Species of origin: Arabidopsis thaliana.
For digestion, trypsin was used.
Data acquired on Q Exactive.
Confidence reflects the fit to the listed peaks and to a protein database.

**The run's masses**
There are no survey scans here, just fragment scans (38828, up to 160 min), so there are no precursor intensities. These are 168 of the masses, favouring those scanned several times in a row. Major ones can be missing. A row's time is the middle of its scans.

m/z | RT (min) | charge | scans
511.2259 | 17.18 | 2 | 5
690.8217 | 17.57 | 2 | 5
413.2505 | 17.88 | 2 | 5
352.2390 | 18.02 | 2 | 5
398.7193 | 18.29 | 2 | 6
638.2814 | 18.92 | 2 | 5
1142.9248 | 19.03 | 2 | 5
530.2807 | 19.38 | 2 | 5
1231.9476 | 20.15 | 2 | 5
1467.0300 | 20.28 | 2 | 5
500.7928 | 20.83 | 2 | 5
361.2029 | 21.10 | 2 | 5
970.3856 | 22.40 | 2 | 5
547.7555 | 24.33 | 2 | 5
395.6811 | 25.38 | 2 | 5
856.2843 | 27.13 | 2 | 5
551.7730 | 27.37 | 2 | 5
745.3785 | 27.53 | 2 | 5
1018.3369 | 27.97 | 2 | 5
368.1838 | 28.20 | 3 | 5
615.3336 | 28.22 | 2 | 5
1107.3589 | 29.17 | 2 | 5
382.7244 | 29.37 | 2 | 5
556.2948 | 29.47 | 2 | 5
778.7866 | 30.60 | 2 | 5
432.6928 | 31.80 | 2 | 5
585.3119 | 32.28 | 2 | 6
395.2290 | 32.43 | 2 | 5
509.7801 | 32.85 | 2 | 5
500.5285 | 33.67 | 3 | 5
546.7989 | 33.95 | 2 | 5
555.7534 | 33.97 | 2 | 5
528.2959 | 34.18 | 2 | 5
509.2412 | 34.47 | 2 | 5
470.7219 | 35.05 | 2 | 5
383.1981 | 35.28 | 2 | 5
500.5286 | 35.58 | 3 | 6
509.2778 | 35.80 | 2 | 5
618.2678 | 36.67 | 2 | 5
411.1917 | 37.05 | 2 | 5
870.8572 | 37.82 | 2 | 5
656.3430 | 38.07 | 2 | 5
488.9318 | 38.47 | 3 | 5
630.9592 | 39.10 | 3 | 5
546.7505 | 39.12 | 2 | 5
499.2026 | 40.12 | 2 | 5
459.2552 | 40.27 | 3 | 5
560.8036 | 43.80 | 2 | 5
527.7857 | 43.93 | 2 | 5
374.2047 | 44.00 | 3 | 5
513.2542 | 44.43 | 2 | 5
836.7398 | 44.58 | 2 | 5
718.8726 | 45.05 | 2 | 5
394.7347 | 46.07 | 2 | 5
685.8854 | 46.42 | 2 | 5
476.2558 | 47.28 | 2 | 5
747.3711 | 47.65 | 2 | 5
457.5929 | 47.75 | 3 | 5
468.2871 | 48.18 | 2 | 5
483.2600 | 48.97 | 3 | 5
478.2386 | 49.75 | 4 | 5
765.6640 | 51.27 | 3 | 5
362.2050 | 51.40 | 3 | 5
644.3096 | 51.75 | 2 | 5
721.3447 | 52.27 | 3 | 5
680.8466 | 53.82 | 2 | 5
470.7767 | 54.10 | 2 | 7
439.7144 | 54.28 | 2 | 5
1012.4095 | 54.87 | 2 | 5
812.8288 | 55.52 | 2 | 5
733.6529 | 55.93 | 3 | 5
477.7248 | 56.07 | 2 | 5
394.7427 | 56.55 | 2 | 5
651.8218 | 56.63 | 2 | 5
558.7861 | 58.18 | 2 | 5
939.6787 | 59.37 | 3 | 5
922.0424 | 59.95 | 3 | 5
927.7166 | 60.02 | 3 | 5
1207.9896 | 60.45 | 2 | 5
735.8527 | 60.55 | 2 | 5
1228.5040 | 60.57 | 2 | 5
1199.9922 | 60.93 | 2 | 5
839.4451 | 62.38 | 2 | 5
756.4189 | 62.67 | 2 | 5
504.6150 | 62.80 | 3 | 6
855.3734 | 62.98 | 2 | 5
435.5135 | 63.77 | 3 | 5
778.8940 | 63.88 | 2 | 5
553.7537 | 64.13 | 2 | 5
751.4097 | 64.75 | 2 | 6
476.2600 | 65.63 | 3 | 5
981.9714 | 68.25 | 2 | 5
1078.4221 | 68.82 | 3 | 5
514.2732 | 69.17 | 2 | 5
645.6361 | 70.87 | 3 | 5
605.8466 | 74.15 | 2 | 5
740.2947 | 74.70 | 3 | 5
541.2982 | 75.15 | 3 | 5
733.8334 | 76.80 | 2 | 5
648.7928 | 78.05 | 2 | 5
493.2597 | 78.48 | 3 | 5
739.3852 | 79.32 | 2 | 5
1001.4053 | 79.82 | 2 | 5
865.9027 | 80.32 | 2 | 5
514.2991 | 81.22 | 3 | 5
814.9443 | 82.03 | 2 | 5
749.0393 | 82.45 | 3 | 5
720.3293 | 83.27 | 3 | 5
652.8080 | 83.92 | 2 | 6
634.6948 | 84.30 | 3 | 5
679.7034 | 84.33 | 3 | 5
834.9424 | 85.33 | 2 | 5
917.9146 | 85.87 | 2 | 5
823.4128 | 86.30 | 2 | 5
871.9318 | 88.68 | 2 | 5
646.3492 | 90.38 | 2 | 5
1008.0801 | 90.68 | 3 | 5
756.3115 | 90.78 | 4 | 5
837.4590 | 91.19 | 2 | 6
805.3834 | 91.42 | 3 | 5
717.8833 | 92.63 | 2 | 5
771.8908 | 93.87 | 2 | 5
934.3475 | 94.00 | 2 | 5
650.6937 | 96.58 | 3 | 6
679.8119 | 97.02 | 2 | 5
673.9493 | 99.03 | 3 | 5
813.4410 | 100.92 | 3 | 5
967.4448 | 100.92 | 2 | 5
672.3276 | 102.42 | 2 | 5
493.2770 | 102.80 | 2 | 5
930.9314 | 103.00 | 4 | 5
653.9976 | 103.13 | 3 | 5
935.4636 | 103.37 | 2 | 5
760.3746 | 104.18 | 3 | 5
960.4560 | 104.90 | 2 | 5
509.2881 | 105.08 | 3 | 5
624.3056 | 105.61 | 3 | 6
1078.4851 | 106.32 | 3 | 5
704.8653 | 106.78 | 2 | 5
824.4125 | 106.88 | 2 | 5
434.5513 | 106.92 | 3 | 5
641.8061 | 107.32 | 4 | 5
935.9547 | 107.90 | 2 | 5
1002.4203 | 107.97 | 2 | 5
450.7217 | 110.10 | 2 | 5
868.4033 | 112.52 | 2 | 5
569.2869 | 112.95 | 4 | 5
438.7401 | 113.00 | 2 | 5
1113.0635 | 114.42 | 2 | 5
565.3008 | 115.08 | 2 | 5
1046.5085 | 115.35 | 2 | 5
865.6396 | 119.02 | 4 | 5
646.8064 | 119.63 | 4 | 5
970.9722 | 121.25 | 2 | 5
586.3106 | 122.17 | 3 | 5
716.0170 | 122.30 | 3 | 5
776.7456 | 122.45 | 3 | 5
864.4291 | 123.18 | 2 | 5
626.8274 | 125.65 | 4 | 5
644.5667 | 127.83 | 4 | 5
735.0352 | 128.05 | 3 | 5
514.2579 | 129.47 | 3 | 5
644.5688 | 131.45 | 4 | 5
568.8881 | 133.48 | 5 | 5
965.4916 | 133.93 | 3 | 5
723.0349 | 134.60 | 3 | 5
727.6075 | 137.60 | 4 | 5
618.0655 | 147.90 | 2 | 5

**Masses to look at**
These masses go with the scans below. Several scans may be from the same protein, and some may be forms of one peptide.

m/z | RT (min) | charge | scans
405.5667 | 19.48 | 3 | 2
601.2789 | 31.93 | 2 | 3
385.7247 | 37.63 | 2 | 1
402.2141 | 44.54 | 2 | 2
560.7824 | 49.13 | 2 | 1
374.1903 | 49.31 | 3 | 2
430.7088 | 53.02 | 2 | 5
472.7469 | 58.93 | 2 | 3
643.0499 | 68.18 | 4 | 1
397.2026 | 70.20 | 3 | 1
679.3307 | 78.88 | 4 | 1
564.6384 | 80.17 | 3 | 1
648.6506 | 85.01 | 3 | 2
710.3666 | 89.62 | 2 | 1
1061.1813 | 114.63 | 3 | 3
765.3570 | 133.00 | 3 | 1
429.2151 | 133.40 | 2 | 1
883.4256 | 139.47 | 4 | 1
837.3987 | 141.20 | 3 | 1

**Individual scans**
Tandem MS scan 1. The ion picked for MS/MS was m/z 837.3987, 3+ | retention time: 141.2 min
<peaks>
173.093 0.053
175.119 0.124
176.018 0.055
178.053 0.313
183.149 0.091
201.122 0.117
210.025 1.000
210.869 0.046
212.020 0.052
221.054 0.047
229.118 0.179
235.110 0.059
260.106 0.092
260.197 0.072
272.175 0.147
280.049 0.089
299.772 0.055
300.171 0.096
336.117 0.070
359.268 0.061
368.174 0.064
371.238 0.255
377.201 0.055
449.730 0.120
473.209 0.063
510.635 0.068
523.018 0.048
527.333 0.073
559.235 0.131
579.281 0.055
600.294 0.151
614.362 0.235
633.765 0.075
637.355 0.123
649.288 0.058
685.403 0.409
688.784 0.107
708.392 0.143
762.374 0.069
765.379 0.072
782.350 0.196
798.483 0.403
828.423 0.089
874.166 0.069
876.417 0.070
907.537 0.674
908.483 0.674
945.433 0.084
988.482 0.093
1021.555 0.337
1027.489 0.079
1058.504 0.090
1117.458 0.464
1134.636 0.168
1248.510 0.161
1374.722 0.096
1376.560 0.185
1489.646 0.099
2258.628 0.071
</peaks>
Candidate: MVHN[Deamidated]GIEYGDMQLIAEAYDVLK (90%)
Fragment annotation:
mz,ion
260.197,y2 +LK
359.268,y3 +V
637.355,y5 +YD
708.392,y6 +A
1021.555,y9 +IAE
1134.636,y10 +L
368.174,b3 +MVH
782.350,b7
473.209,b8++ +Y
1117.458,b10 +GD
559.235,b10++
1248.510,b11 +M
1376.560,b12 +Q
688.784,b12++
1489.646,b13 +L
336.117,int YGD

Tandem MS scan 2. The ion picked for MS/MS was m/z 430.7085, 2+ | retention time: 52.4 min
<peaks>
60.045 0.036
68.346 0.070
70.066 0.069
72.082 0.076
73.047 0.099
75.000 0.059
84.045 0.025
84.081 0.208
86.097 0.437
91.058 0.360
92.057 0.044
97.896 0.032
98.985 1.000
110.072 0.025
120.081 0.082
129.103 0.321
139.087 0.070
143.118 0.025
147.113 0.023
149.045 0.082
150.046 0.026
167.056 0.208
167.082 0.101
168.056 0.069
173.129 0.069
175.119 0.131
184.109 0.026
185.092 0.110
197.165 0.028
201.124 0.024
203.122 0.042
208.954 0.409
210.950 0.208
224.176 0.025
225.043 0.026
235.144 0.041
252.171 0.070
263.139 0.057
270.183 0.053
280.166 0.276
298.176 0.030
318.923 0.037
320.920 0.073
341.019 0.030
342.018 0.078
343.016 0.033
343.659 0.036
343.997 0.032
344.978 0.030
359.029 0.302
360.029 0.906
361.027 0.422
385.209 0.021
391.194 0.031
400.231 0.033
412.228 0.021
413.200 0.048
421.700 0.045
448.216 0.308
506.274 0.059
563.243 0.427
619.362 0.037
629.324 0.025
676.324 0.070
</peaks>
Candidate: LSPDADSR (85%)
Fragment annotation:
mz,ion
175.119,y1 +R
448.216,y4 +ADS
563.243,y5 +D
201.124,b2 +LS
298.176,b3 +P
413.200,b4 +D
280.166,b3-H2O
173.129,a2
270.183,a3
385.209,a4
421.700,parent-H2O++
60.045,S immonium
70.066,P immonium
86.097,L/I immonium

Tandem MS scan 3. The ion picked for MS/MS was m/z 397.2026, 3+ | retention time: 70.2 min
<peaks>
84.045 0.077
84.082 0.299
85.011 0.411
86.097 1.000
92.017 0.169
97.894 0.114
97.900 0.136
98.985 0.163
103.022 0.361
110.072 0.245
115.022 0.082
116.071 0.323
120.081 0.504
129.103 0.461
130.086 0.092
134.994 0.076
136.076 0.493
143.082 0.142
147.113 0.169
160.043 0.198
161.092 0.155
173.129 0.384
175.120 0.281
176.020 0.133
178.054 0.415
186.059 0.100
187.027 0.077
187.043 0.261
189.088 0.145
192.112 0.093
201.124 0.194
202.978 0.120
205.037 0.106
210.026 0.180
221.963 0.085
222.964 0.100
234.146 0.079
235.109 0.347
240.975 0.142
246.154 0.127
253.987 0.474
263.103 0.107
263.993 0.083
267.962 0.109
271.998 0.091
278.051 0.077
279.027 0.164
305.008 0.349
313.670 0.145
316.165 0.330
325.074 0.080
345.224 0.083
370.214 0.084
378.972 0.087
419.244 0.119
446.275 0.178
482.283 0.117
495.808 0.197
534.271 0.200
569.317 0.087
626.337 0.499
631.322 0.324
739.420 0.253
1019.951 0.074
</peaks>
Candidate: STDFLGSVHAR (99%)
Fragment annotation:
mz,ion
175.120,y1 +R
246.154,y2 +A
192.112,y3++ +H
482.283,y4 +V
569.317,y5 +S
626.337,y6 +G
313.670,y6++
739.420,y7 +L
370.214,y7++
189.088,b2 +ST
161.092,a2
86.097,L/I immonium
110.072,H immonium
120.081,F immonium

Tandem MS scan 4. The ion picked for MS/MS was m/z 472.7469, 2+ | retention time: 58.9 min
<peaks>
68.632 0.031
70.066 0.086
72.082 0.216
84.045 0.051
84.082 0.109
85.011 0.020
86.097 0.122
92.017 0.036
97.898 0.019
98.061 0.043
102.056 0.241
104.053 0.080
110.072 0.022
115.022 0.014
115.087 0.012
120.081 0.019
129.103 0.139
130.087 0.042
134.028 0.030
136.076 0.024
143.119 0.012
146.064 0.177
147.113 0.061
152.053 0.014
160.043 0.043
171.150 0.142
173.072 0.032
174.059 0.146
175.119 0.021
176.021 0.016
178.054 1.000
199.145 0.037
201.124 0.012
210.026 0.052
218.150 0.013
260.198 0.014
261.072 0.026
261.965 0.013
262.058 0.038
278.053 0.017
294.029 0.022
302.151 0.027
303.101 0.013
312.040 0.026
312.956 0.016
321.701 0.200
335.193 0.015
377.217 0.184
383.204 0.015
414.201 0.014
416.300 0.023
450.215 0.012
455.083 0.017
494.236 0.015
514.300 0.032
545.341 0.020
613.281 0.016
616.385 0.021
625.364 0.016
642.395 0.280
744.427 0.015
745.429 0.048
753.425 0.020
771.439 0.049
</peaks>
Candidate: [Acetyl]-MEPERLK (99%)
Fragment annotation:
mz,ion
147.113,y1 +K
260.198,y2 +L
416.300,y3 +R
545.341,y4 +E
642.395,y5 +P
321.701,y5++
771.439,y6 +E
174.059,b1 +[Acetyl]-M
303.101,b2 +E
129.103,y1-H2O
130.087,y1-NH3
625.364,y5-NH3
753.425,y6-H2O
377.217,y6-H2O++
146.064,a1
383.204,int PER
70.066,P immonium
84.045,E-H2O immonium
84.082,K-NH3 immonium
86.097,L/I immonium
102.056,E immonium
104.053,M immonium

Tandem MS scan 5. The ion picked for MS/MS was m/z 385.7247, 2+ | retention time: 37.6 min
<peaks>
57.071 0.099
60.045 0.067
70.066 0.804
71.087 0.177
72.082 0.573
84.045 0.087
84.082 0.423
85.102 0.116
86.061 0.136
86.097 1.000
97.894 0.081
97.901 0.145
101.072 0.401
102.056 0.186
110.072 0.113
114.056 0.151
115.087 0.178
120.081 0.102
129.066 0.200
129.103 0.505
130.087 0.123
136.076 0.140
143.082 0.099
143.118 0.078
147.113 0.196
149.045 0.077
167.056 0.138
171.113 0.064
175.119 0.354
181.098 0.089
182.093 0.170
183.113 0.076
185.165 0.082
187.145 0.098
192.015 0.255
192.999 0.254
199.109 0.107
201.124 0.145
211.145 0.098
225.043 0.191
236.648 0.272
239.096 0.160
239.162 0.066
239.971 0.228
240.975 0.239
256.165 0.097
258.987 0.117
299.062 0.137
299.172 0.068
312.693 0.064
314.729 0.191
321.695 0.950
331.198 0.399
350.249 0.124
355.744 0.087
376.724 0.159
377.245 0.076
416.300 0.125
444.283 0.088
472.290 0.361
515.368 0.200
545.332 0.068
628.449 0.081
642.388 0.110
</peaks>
Candidate: GAPTIPSK (99%)
Fragment annotation:
mz,ion
147.113,y1 +K
331.198,y3 +PS
444.283,y4 +I
545.332,y5 +T
642.388,y6 +P
321.695,y6++
129.066,b2 +GA
129.103,y1-H2O
130.087,y1-NH3
312.693,y6-H2O++
101.072,a2
60.045,S immonium
70.066,P immonium
84.082,K-NH3 immonium
86.097,L/I immonium

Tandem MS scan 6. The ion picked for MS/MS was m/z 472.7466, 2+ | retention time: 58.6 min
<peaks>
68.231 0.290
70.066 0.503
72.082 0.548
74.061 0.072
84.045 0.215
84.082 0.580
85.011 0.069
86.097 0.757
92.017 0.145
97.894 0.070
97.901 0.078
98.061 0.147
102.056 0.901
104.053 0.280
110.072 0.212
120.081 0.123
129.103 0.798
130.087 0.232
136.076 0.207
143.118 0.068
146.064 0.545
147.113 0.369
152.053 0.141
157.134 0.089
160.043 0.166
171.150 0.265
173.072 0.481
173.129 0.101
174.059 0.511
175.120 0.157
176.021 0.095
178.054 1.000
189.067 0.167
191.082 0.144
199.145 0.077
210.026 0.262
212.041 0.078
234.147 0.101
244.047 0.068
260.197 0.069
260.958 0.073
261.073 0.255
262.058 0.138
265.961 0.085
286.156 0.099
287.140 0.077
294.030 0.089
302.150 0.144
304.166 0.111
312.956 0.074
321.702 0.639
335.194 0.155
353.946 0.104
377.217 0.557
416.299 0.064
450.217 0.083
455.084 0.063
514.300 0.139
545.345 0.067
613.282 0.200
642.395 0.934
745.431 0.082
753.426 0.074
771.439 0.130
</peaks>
The same precursor as scan 4 and at about the same time. The peaks in common include scan 4's b1, y1, y2, y3, y4, y5, y5++ and y6.
Candidate: [Acetyl]-MEPERLK (99%)
Fragment annotation:
mz,ion
147.113,y1 +K
260.197,y2 +L
416.299,y3 +R
545.345,y4 +E
642.395,y5 +P
321.702,y5++
771.439,y6 +E
174.059,b1 +[Acetyl]-M
129.103,y1-H2O
130.087,y1-NH3
753.426,y6-H2O
377.217,y6-H2O++
146.064,a1
70.066,P immonium
84.045,E-H2O immonium
84.082,K-NH3 immonium
86.097,L/I immonium
102.056,E immonium
104.053,M immonium

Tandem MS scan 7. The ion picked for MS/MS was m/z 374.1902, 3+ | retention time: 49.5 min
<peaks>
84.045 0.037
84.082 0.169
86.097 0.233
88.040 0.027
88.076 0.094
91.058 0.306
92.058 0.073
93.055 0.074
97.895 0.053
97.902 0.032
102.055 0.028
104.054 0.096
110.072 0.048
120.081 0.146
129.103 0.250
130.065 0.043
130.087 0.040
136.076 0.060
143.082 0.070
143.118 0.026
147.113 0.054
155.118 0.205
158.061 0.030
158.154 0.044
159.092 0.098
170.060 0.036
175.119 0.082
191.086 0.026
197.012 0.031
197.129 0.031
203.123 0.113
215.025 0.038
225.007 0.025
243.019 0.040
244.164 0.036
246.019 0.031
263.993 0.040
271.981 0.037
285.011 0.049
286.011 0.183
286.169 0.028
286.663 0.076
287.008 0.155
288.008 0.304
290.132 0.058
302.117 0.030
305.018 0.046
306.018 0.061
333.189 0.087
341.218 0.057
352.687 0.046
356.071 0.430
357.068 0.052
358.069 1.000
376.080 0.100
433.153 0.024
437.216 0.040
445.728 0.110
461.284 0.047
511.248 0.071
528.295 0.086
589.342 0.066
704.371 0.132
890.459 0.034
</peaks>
Candidate: VMWDQKTGR (99%)
Fragment annotation:
mz,ion
175.119,y1 +R
333.189,y3 +TG
461.284,y4 +K
589.342,y5 +Q
704.371,y6 +D
352.687,y6++
445.728,y7++ +W
511.248,y8++ +M
286.169,y5-H2O++
286.663,y5-NH3++
437.216,y7-NH3++
203.123,a2
84.045,Q-NH3 immonium
84.082,K-NH3 immonium
88.040,D immonium
104.054,M immonium
159.092,W immonium

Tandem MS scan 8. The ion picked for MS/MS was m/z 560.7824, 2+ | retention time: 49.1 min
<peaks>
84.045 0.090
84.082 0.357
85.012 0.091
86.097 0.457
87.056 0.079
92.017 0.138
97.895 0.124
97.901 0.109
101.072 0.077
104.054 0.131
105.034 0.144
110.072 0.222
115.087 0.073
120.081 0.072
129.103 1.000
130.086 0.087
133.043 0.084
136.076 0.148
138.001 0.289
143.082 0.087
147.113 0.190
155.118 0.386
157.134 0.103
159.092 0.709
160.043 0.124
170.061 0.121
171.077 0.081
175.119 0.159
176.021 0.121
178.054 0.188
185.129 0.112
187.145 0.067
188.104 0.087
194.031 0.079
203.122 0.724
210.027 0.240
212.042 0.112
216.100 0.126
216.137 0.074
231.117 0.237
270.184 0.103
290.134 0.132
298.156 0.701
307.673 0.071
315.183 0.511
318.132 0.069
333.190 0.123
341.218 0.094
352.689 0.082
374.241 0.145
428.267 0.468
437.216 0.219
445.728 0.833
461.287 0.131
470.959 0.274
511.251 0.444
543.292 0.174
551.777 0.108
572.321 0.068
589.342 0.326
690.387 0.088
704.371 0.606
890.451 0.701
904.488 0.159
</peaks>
Same neutral mass as scan 7, in a different charge state and at about the same time. The peaks in common include that scan's y1, y3, y4, y5, y6, y6++, y7++ and y8++.
Candidate: VMWDQKTGR (99%)
Fragment annotation:
mz,ion
175.119,y1 +R
333.190,y3 +TG
461.287,y4 +K
589.342,y5 +Q
704.371,y6 +D
352.689,y6++
890.451,y7 +W
445.728,y7++
511.251,y8++ +M
231.117,b2 +VM
315.183,y3-H2O
572.321,y5-NH3
437.216,y7-NH3++
203.122,a2
551.777,parent-H2O++
84.045,Q-NH3 immonium
84.082,K-NH3 immonium
101.072,Q immonium
104.054,M immonium
159.092,W immonium

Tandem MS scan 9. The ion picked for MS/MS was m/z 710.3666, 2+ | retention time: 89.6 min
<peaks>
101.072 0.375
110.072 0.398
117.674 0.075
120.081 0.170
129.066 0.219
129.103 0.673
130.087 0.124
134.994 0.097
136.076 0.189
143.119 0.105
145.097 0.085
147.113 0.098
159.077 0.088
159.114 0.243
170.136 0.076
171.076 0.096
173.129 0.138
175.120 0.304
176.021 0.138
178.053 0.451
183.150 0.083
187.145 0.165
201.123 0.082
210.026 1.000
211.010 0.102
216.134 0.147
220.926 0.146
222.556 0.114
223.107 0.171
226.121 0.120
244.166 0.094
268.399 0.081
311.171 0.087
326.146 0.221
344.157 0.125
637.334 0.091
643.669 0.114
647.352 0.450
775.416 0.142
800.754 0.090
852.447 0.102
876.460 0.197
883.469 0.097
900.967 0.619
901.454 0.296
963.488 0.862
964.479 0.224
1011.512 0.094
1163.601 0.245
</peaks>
Candidate: GAQSISTQPFLDR (99%)
Fragment annotation:
mz,ion
175.120,y1 +R
647.352,y5
775.416,y6 +Q
876.460,y7 +T
963.488,y8 +S
1163.601,y10 +SI
129.066,b2 +GA
344.157,b4 +QS
637.334,y11-H2O++
326.146,b4-H2O
101.072,a2
120.081,F immonium

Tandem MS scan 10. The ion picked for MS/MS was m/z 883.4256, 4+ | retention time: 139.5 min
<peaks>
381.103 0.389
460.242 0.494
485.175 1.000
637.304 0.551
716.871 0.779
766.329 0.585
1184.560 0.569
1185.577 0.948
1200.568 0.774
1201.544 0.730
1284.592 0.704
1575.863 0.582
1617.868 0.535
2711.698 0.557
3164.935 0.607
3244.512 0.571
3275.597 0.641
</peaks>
Candidate: no confident match

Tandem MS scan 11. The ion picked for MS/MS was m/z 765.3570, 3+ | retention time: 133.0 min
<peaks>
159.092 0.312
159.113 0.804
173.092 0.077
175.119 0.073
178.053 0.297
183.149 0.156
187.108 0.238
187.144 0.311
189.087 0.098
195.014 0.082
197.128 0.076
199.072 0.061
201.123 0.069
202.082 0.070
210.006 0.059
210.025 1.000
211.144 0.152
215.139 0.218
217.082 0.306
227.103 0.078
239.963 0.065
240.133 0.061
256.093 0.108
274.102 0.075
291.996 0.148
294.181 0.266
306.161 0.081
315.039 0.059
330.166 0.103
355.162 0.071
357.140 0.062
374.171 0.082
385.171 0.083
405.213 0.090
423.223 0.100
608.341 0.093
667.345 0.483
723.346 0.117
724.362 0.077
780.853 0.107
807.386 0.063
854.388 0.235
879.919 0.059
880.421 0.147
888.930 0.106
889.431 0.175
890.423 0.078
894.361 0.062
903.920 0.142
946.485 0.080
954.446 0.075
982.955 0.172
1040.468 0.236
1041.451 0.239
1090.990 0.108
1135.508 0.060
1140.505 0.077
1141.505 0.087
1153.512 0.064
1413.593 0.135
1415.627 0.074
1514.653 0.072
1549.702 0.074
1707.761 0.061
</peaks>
Candidate: LTDGTVFDSSFERGDPFEFK (99%)
Fragment annotation:
mz,ion
294.181,y2 +FK
423.223,y3 +E
667.345,y5 +PF
780.853,y13++
1707.761,y14 +F
854.388,y14++
903.920,y15++ +V
954.446,y16++ +T
982.955,y17++ +G
1040.468,y18++ +D
1090.990,y19++ +T
215.139,b2 +LT
330.166,b3 +D
405.213,y3-H2O
197.128,b2-H2O
187.144,a2
256.093,int TDG-H2O
274.102,int TDG
374.171,int PFE

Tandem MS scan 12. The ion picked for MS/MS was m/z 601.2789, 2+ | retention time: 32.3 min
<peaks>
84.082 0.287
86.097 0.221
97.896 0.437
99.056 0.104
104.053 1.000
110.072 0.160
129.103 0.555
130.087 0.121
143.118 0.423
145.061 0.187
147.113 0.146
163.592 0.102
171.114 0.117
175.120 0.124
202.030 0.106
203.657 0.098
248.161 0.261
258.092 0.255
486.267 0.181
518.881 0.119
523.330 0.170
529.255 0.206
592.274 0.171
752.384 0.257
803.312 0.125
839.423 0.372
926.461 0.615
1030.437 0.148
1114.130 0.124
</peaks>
Candidate: GSMSSNDFKTK (99%)
Fragment annotation:
mz,ion
147.113,y1 +K
248.161,y2 +T
523.330,y4 +FK
752.384,y6 +ND
839.423,y7 +S
926.461,y8 +S
529.255,y9++ +M
145.061,b2 +GS
129.103,y1-H2O
130.087,y1-NH3
258.092,b3-H2O
592.274,parent-H2O++
84.082,K-NH3 immonium
104.053,M immonium

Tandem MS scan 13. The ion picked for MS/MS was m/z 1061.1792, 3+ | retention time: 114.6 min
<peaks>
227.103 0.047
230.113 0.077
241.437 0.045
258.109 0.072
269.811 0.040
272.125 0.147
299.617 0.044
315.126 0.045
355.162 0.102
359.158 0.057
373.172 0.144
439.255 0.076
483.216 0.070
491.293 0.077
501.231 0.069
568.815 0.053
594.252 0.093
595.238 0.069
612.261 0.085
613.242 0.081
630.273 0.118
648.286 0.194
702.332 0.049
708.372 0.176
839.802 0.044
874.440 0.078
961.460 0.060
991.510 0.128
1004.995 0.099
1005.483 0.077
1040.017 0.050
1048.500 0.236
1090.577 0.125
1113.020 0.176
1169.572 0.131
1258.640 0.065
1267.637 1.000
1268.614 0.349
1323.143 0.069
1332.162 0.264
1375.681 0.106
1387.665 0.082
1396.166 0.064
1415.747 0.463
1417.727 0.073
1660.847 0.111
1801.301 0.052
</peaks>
Candidate: STTTQEPVLESSSSSSSAPEVVEEEISKTR (90%)
Fragment annotation:
mz,ion
491.293,y4
991.510,y8
1090.577,y9 +V
1415.747,y12 +PEV
708.372,y12++
1660.847,y15 +SSA
874.440,y16++ +S
961.460,y18++ +SS
1004.995,y19++ +S
1048.500,y20++ +S
1113.020,y21++ +E
1169.572,y22++ +L
1267.637,y24++ +PV
1332.162,y25++ +E
1396.166,y26++ +Q
648.286,b6
1258.640,y24-H2O++
1323.143,y25-H2O++
1387.665,y26-NH3++
272.125,b3-H2O
373.172,b4-H2O
501.231,b5-H2O
630.273,b6-H2O
227.103,int EP
230.113,int TQ
258.109,int QE
355.162,int QEP
359.158,int TQE
439.255,int EPVL

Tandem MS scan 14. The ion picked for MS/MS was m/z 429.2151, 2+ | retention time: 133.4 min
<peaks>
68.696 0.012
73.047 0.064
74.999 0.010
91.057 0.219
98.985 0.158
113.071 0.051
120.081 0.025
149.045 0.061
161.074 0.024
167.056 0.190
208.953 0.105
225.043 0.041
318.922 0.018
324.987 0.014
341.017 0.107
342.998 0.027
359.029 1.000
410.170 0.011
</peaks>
Candidate: GMFDFLK (60%)
Fragment annotation:
mz,ion
161.074,a2
120.081,F immonium

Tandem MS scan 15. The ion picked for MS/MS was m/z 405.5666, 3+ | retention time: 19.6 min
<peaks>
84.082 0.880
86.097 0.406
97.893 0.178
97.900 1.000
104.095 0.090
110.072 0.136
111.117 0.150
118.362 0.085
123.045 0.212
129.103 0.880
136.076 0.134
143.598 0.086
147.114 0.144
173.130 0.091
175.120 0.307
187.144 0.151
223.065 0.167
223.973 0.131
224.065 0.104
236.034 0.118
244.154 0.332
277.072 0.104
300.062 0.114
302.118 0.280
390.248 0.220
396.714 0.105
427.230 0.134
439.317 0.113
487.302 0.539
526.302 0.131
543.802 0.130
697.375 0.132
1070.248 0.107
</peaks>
Candidate: KPNSVTTPSKR (99%)
Fragment annotation:
mz,ion
175.120,y1 +R
390.248,y3 +SK
487.302,y4 +P
244.154,y4++
543.802,y10++
427.230,b4
526.302,b5 +V
143.598,y2-NH3++
84.082,K-NH3 immonium

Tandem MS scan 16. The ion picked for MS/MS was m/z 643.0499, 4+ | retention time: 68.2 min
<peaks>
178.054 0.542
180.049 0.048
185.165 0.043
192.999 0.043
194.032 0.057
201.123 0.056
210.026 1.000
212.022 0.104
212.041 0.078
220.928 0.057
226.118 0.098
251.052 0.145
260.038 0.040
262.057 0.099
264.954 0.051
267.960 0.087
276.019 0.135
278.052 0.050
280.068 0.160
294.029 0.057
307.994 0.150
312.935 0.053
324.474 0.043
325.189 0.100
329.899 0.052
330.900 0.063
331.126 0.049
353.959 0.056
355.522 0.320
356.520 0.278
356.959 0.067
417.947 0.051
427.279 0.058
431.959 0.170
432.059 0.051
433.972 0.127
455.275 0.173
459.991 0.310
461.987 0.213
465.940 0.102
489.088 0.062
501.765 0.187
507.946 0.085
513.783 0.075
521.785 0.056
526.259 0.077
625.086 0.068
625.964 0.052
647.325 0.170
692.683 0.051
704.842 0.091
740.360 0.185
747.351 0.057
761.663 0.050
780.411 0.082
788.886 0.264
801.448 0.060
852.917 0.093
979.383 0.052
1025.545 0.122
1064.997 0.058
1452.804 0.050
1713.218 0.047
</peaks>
Candidate: SGGEYGDKAGAPADYQPGFRGGAGGAR (90%)
Fragment annotation:
mz,ion
501.765,y11++
647.325,y13++ +YQ
704.842,y14++ +D
740.360,y15++ +A
788.886,y16++ +P
526.259,y16+++
852.917,y18++ +GA
331.126,b4

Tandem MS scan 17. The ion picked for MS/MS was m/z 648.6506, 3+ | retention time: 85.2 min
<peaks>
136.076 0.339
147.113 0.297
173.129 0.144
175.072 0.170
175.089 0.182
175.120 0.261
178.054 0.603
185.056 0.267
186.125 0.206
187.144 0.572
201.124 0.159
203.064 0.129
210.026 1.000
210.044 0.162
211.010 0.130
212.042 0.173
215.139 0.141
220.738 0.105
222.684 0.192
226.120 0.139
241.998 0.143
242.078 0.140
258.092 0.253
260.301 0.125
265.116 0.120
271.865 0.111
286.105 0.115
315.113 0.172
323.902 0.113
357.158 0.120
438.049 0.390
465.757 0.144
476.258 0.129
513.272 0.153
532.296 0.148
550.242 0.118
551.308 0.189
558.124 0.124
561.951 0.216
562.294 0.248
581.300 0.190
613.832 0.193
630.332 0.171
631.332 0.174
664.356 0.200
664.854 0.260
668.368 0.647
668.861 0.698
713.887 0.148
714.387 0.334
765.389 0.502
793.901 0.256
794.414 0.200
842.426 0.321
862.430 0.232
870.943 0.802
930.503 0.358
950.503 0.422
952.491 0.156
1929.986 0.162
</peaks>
Candidate: DSGPC[Carbamidomethyl]VTYIGKGGSGNFVK with an M+1 precursor (99%)
Fragment annotation:
mz,ion
147.113,y1 +K
765.389,y8
950.503,y10 +GK
532.296,y11++ +I
613.832,y12++ +Y
664.356,y13++ +T
713.887,y14++ +V
793.901,y15++ +C[Carbamidomethyl]
842.426,y16++ +P
561.951,y16+++
870.943,y17++ +G
203.064,b2 +DS
862.430,y17-NH3++
185.056,b2-H2O
242.078,b3-H2O
175.072,a2
315.113,int GPC[Carbamidomethyl]
357.158,int PC[Carbamidomethyl]V
136.076,Y immonium
664.854,y13++ M+1
714.387,y14++ M+1

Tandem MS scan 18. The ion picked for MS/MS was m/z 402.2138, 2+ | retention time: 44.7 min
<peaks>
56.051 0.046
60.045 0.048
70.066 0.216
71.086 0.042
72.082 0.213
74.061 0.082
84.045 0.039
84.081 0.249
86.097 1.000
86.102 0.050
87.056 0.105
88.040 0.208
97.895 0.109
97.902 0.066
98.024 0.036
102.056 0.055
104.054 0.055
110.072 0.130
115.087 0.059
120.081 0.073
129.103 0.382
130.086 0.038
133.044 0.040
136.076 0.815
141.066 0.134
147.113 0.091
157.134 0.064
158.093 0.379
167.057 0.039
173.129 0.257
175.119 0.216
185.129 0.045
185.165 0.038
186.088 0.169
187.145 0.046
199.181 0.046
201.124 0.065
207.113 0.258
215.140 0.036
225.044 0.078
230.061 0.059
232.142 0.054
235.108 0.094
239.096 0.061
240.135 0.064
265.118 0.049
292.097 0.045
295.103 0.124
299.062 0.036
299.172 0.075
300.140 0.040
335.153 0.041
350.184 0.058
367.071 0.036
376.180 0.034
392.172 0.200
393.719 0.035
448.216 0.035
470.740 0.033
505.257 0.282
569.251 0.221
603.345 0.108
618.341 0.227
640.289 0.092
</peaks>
Candidate: NALLC[Carbamidomethyl]GR (70%)
Fragment annotation:
mz,ion
175.119,y1 +R
232.142,y2 +G
392.172,y3 +C[Carbamidomethyl]
505.257,y4 +L
618.341,y5 +L
186.088,b2 +NA
299.172,b3 +L
87.056,a1
158.093,a2
86.097,L/I immonium
133.044,C(cam) immonium

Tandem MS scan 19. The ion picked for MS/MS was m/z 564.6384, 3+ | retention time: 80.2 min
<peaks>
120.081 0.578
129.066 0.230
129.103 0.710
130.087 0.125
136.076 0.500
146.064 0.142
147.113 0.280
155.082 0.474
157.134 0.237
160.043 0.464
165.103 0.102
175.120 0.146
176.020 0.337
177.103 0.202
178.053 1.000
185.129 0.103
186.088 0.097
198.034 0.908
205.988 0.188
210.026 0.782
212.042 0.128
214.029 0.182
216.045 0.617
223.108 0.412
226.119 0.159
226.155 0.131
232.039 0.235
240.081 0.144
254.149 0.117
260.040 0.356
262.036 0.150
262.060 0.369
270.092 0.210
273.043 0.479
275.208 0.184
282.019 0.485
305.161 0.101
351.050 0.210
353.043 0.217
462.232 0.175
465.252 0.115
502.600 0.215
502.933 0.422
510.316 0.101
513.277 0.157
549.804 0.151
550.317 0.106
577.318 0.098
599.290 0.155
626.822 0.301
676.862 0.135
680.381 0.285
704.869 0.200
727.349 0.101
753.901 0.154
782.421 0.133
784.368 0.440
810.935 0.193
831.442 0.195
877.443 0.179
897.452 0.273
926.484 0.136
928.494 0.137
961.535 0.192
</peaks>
Candidate: AGGFGDILTDQKVDKK (90%)
Fragment annotation:
mz,ion
147.113,y1 +K
275.208,y2 +K
961.535,y8
680.381,y12++
782.421,y14++ +GF
810.935,y15++ +G
129.066,b2 +AG
186.088,b3 +G
129.103,y1-H2O
130.087,y1-NH3
120.081,F immonium

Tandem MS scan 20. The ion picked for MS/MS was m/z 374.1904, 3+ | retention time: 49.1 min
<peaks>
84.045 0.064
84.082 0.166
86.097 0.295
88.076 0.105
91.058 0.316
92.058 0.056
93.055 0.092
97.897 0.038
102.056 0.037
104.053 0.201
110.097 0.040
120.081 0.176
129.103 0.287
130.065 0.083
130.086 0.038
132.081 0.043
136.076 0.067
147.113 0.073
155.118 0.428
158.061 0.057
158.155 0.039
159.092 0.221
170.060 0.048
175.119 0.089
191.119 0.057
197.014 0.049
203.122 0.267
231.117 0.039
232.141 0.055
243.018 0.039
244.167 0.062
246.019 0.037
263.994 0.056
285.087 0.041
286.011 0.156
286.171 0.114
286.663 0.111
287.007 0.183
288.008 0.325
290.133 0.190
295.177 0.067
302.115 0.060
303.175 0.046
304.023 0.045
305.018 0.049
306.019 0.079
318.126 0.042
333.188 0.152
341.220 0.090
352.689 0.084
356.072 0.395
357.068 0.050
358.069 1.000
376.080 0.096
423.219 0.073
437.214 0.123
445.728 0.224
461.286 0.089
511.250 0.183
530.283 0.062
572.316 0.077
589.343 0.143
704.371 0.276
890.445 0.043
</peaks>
Same precursor as scan 7 and at about the same time. Shared peaks include scan 7's y1, y3, y4, y5, y6, y6++, y7++ and y8++.
Candidate: VMWDQKTGR (99%)
Fragment annotation:
mz,ion
175.119,y1 +R
232.141,y2 +G
333.188,y3 +T
461.286,y4 +K
589.343,y5 +Q
295.177,y5++
704.371,y6 +D
352.689,y6++
890.445,y7 +W
445.728,y7++
511.250,y8++ +M
231.117,b2 +VM
572.316,y5-NH3
286.171,y5-H2O++
286.663,y5-NH3++
437.214,y7-NH3++
203.122,a2
84.045,Q-NH3 immonium
84.082,K-NH3 immonium
104.053,M immonium
159.092,W immonium

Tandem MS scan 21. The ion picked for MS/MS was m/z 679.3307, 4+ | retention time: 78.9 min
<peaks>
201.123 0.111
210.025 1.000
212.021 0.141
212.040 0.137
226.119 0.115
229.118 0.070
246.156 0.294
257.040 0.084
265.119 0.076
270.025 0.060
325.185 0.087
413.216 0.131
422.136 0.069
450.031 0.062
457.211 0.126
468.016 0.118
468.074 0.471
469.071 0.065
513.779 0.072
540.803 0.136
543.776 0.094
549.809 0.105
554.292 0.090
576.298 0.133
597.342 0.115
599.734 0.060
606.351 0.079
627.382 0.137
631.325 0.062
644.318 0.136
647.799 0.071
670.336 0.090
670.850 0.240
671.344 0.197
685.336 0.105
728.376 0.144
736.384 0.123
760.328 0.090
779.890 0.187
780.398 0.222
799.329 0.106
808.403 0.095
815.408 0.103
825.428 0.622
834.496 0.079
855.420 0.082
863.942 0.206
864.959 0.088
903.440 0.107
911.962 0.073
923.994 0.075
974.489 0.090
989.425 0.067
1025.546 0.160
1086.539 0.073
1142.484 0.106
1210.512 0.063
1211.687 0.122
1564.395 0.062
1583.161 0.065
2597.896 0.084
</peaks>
Candidate: VEKEMGAQDPASIAANQAGKEEVDAR (90%)
Fragment annotation:
mz,ion
246.156,y2 +AR
903.440,y8
974.489,y9 +A
644.318,y12++ +ANQ
736.384,y14++ +IA
779.890,y15++ +S
815.408,y16++ +A
863.942,y17++ +P
576.298,y17+++
229.118,b2 +VE
855.420,y17-NH3++
201.123,a2
780.398,y15++ M+1

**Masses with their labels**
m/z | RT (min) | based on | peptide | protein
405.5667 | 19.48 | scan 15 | KPNSVTTPSKR | RRM domain-containing protein (A0A178UM22)
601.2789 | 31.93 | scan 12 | GSMSSNDFKTK | RRM domain-containing protein (A0A178UM22)
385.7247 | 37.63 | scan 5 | GAPTIPSK | MED19A
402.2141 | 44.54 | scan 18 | NALLC[Carbamidomethyl]GR (uncertain) | hypothetical protein (A0A7G2FAW2), if the peptide is right
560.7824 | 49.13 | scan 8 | VMWDQKTGR | UBP1B (or a close relative)
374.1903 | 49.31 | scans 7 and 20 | VMWDQKTGR | UBP1B (or a close relative)
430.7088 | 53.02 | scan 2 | LSPDADSR | RECA
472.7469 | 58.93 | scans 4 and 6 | [Acetyl]-MEPERLK | MED19A
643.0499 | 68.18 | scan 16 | SGGEYGDKAGAPADYQPGFRGGAGGAR | RPS10B
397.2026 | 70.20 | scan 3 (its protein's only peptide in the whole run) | STDFLGSVHAR | At3g51950 (rests on one peptide)
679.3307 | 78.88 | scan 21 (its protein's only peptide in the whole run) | VEKEMGAQDPASIAANQAGKEEVDAR | PABN2 (rests on one peptide)
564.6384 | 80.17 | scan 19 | AGGFGDILTDQKVDKK | PGD2
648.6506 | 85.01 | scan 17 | DSGPC[Carbamidomethyl]VTYIGKGGSGNFVK with an M+1 precursor | PGD2
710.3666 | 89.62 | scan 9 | GAQSISTQPFLDR | DCR
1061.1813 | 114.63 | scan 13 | STTTQEPVLESSSSSSSAPEVVEEEISKTR | hypothetical protein (A0A654FMW9)
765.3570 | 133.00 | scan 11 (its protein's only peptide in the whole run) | LTDGTVFDSSFERGDPFEFK | FKBP15-2 (rests on one peptide)
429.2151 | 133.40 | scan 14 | GMFDFLK (uncertain) | hypothetical protein (A0A7G2FAW2), if the peptide is right
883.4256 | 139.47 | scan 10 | no label | -
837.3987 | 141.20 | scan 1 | MVHN[Deamidated]GIEYGDMQLIAEAYDVLK | PGD2

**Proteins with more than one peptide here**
- Scans 1, 17 and 19: 3 peptides of 6-phosphogluconate dehydrogenase, decarboxylating 2 (PGD2, Q9FWA3). These scans cover residues 170-210 and 311-326 of its 486 residues.
- Scans 4, 5 and 6: 2 peptides of Mediator of RNA polymerase II transcription subunit 19a (MED19A, Q9FMP0). These scans cover residues 1-7 and 110-117 of its 221 residues.
- Scans 12 and 15: 2 peptides of RRM domain-containing protein (AXX17_At5g38220, A0A178UM22). These scans cover residues 120-130 and 210-220 of its 424 residues.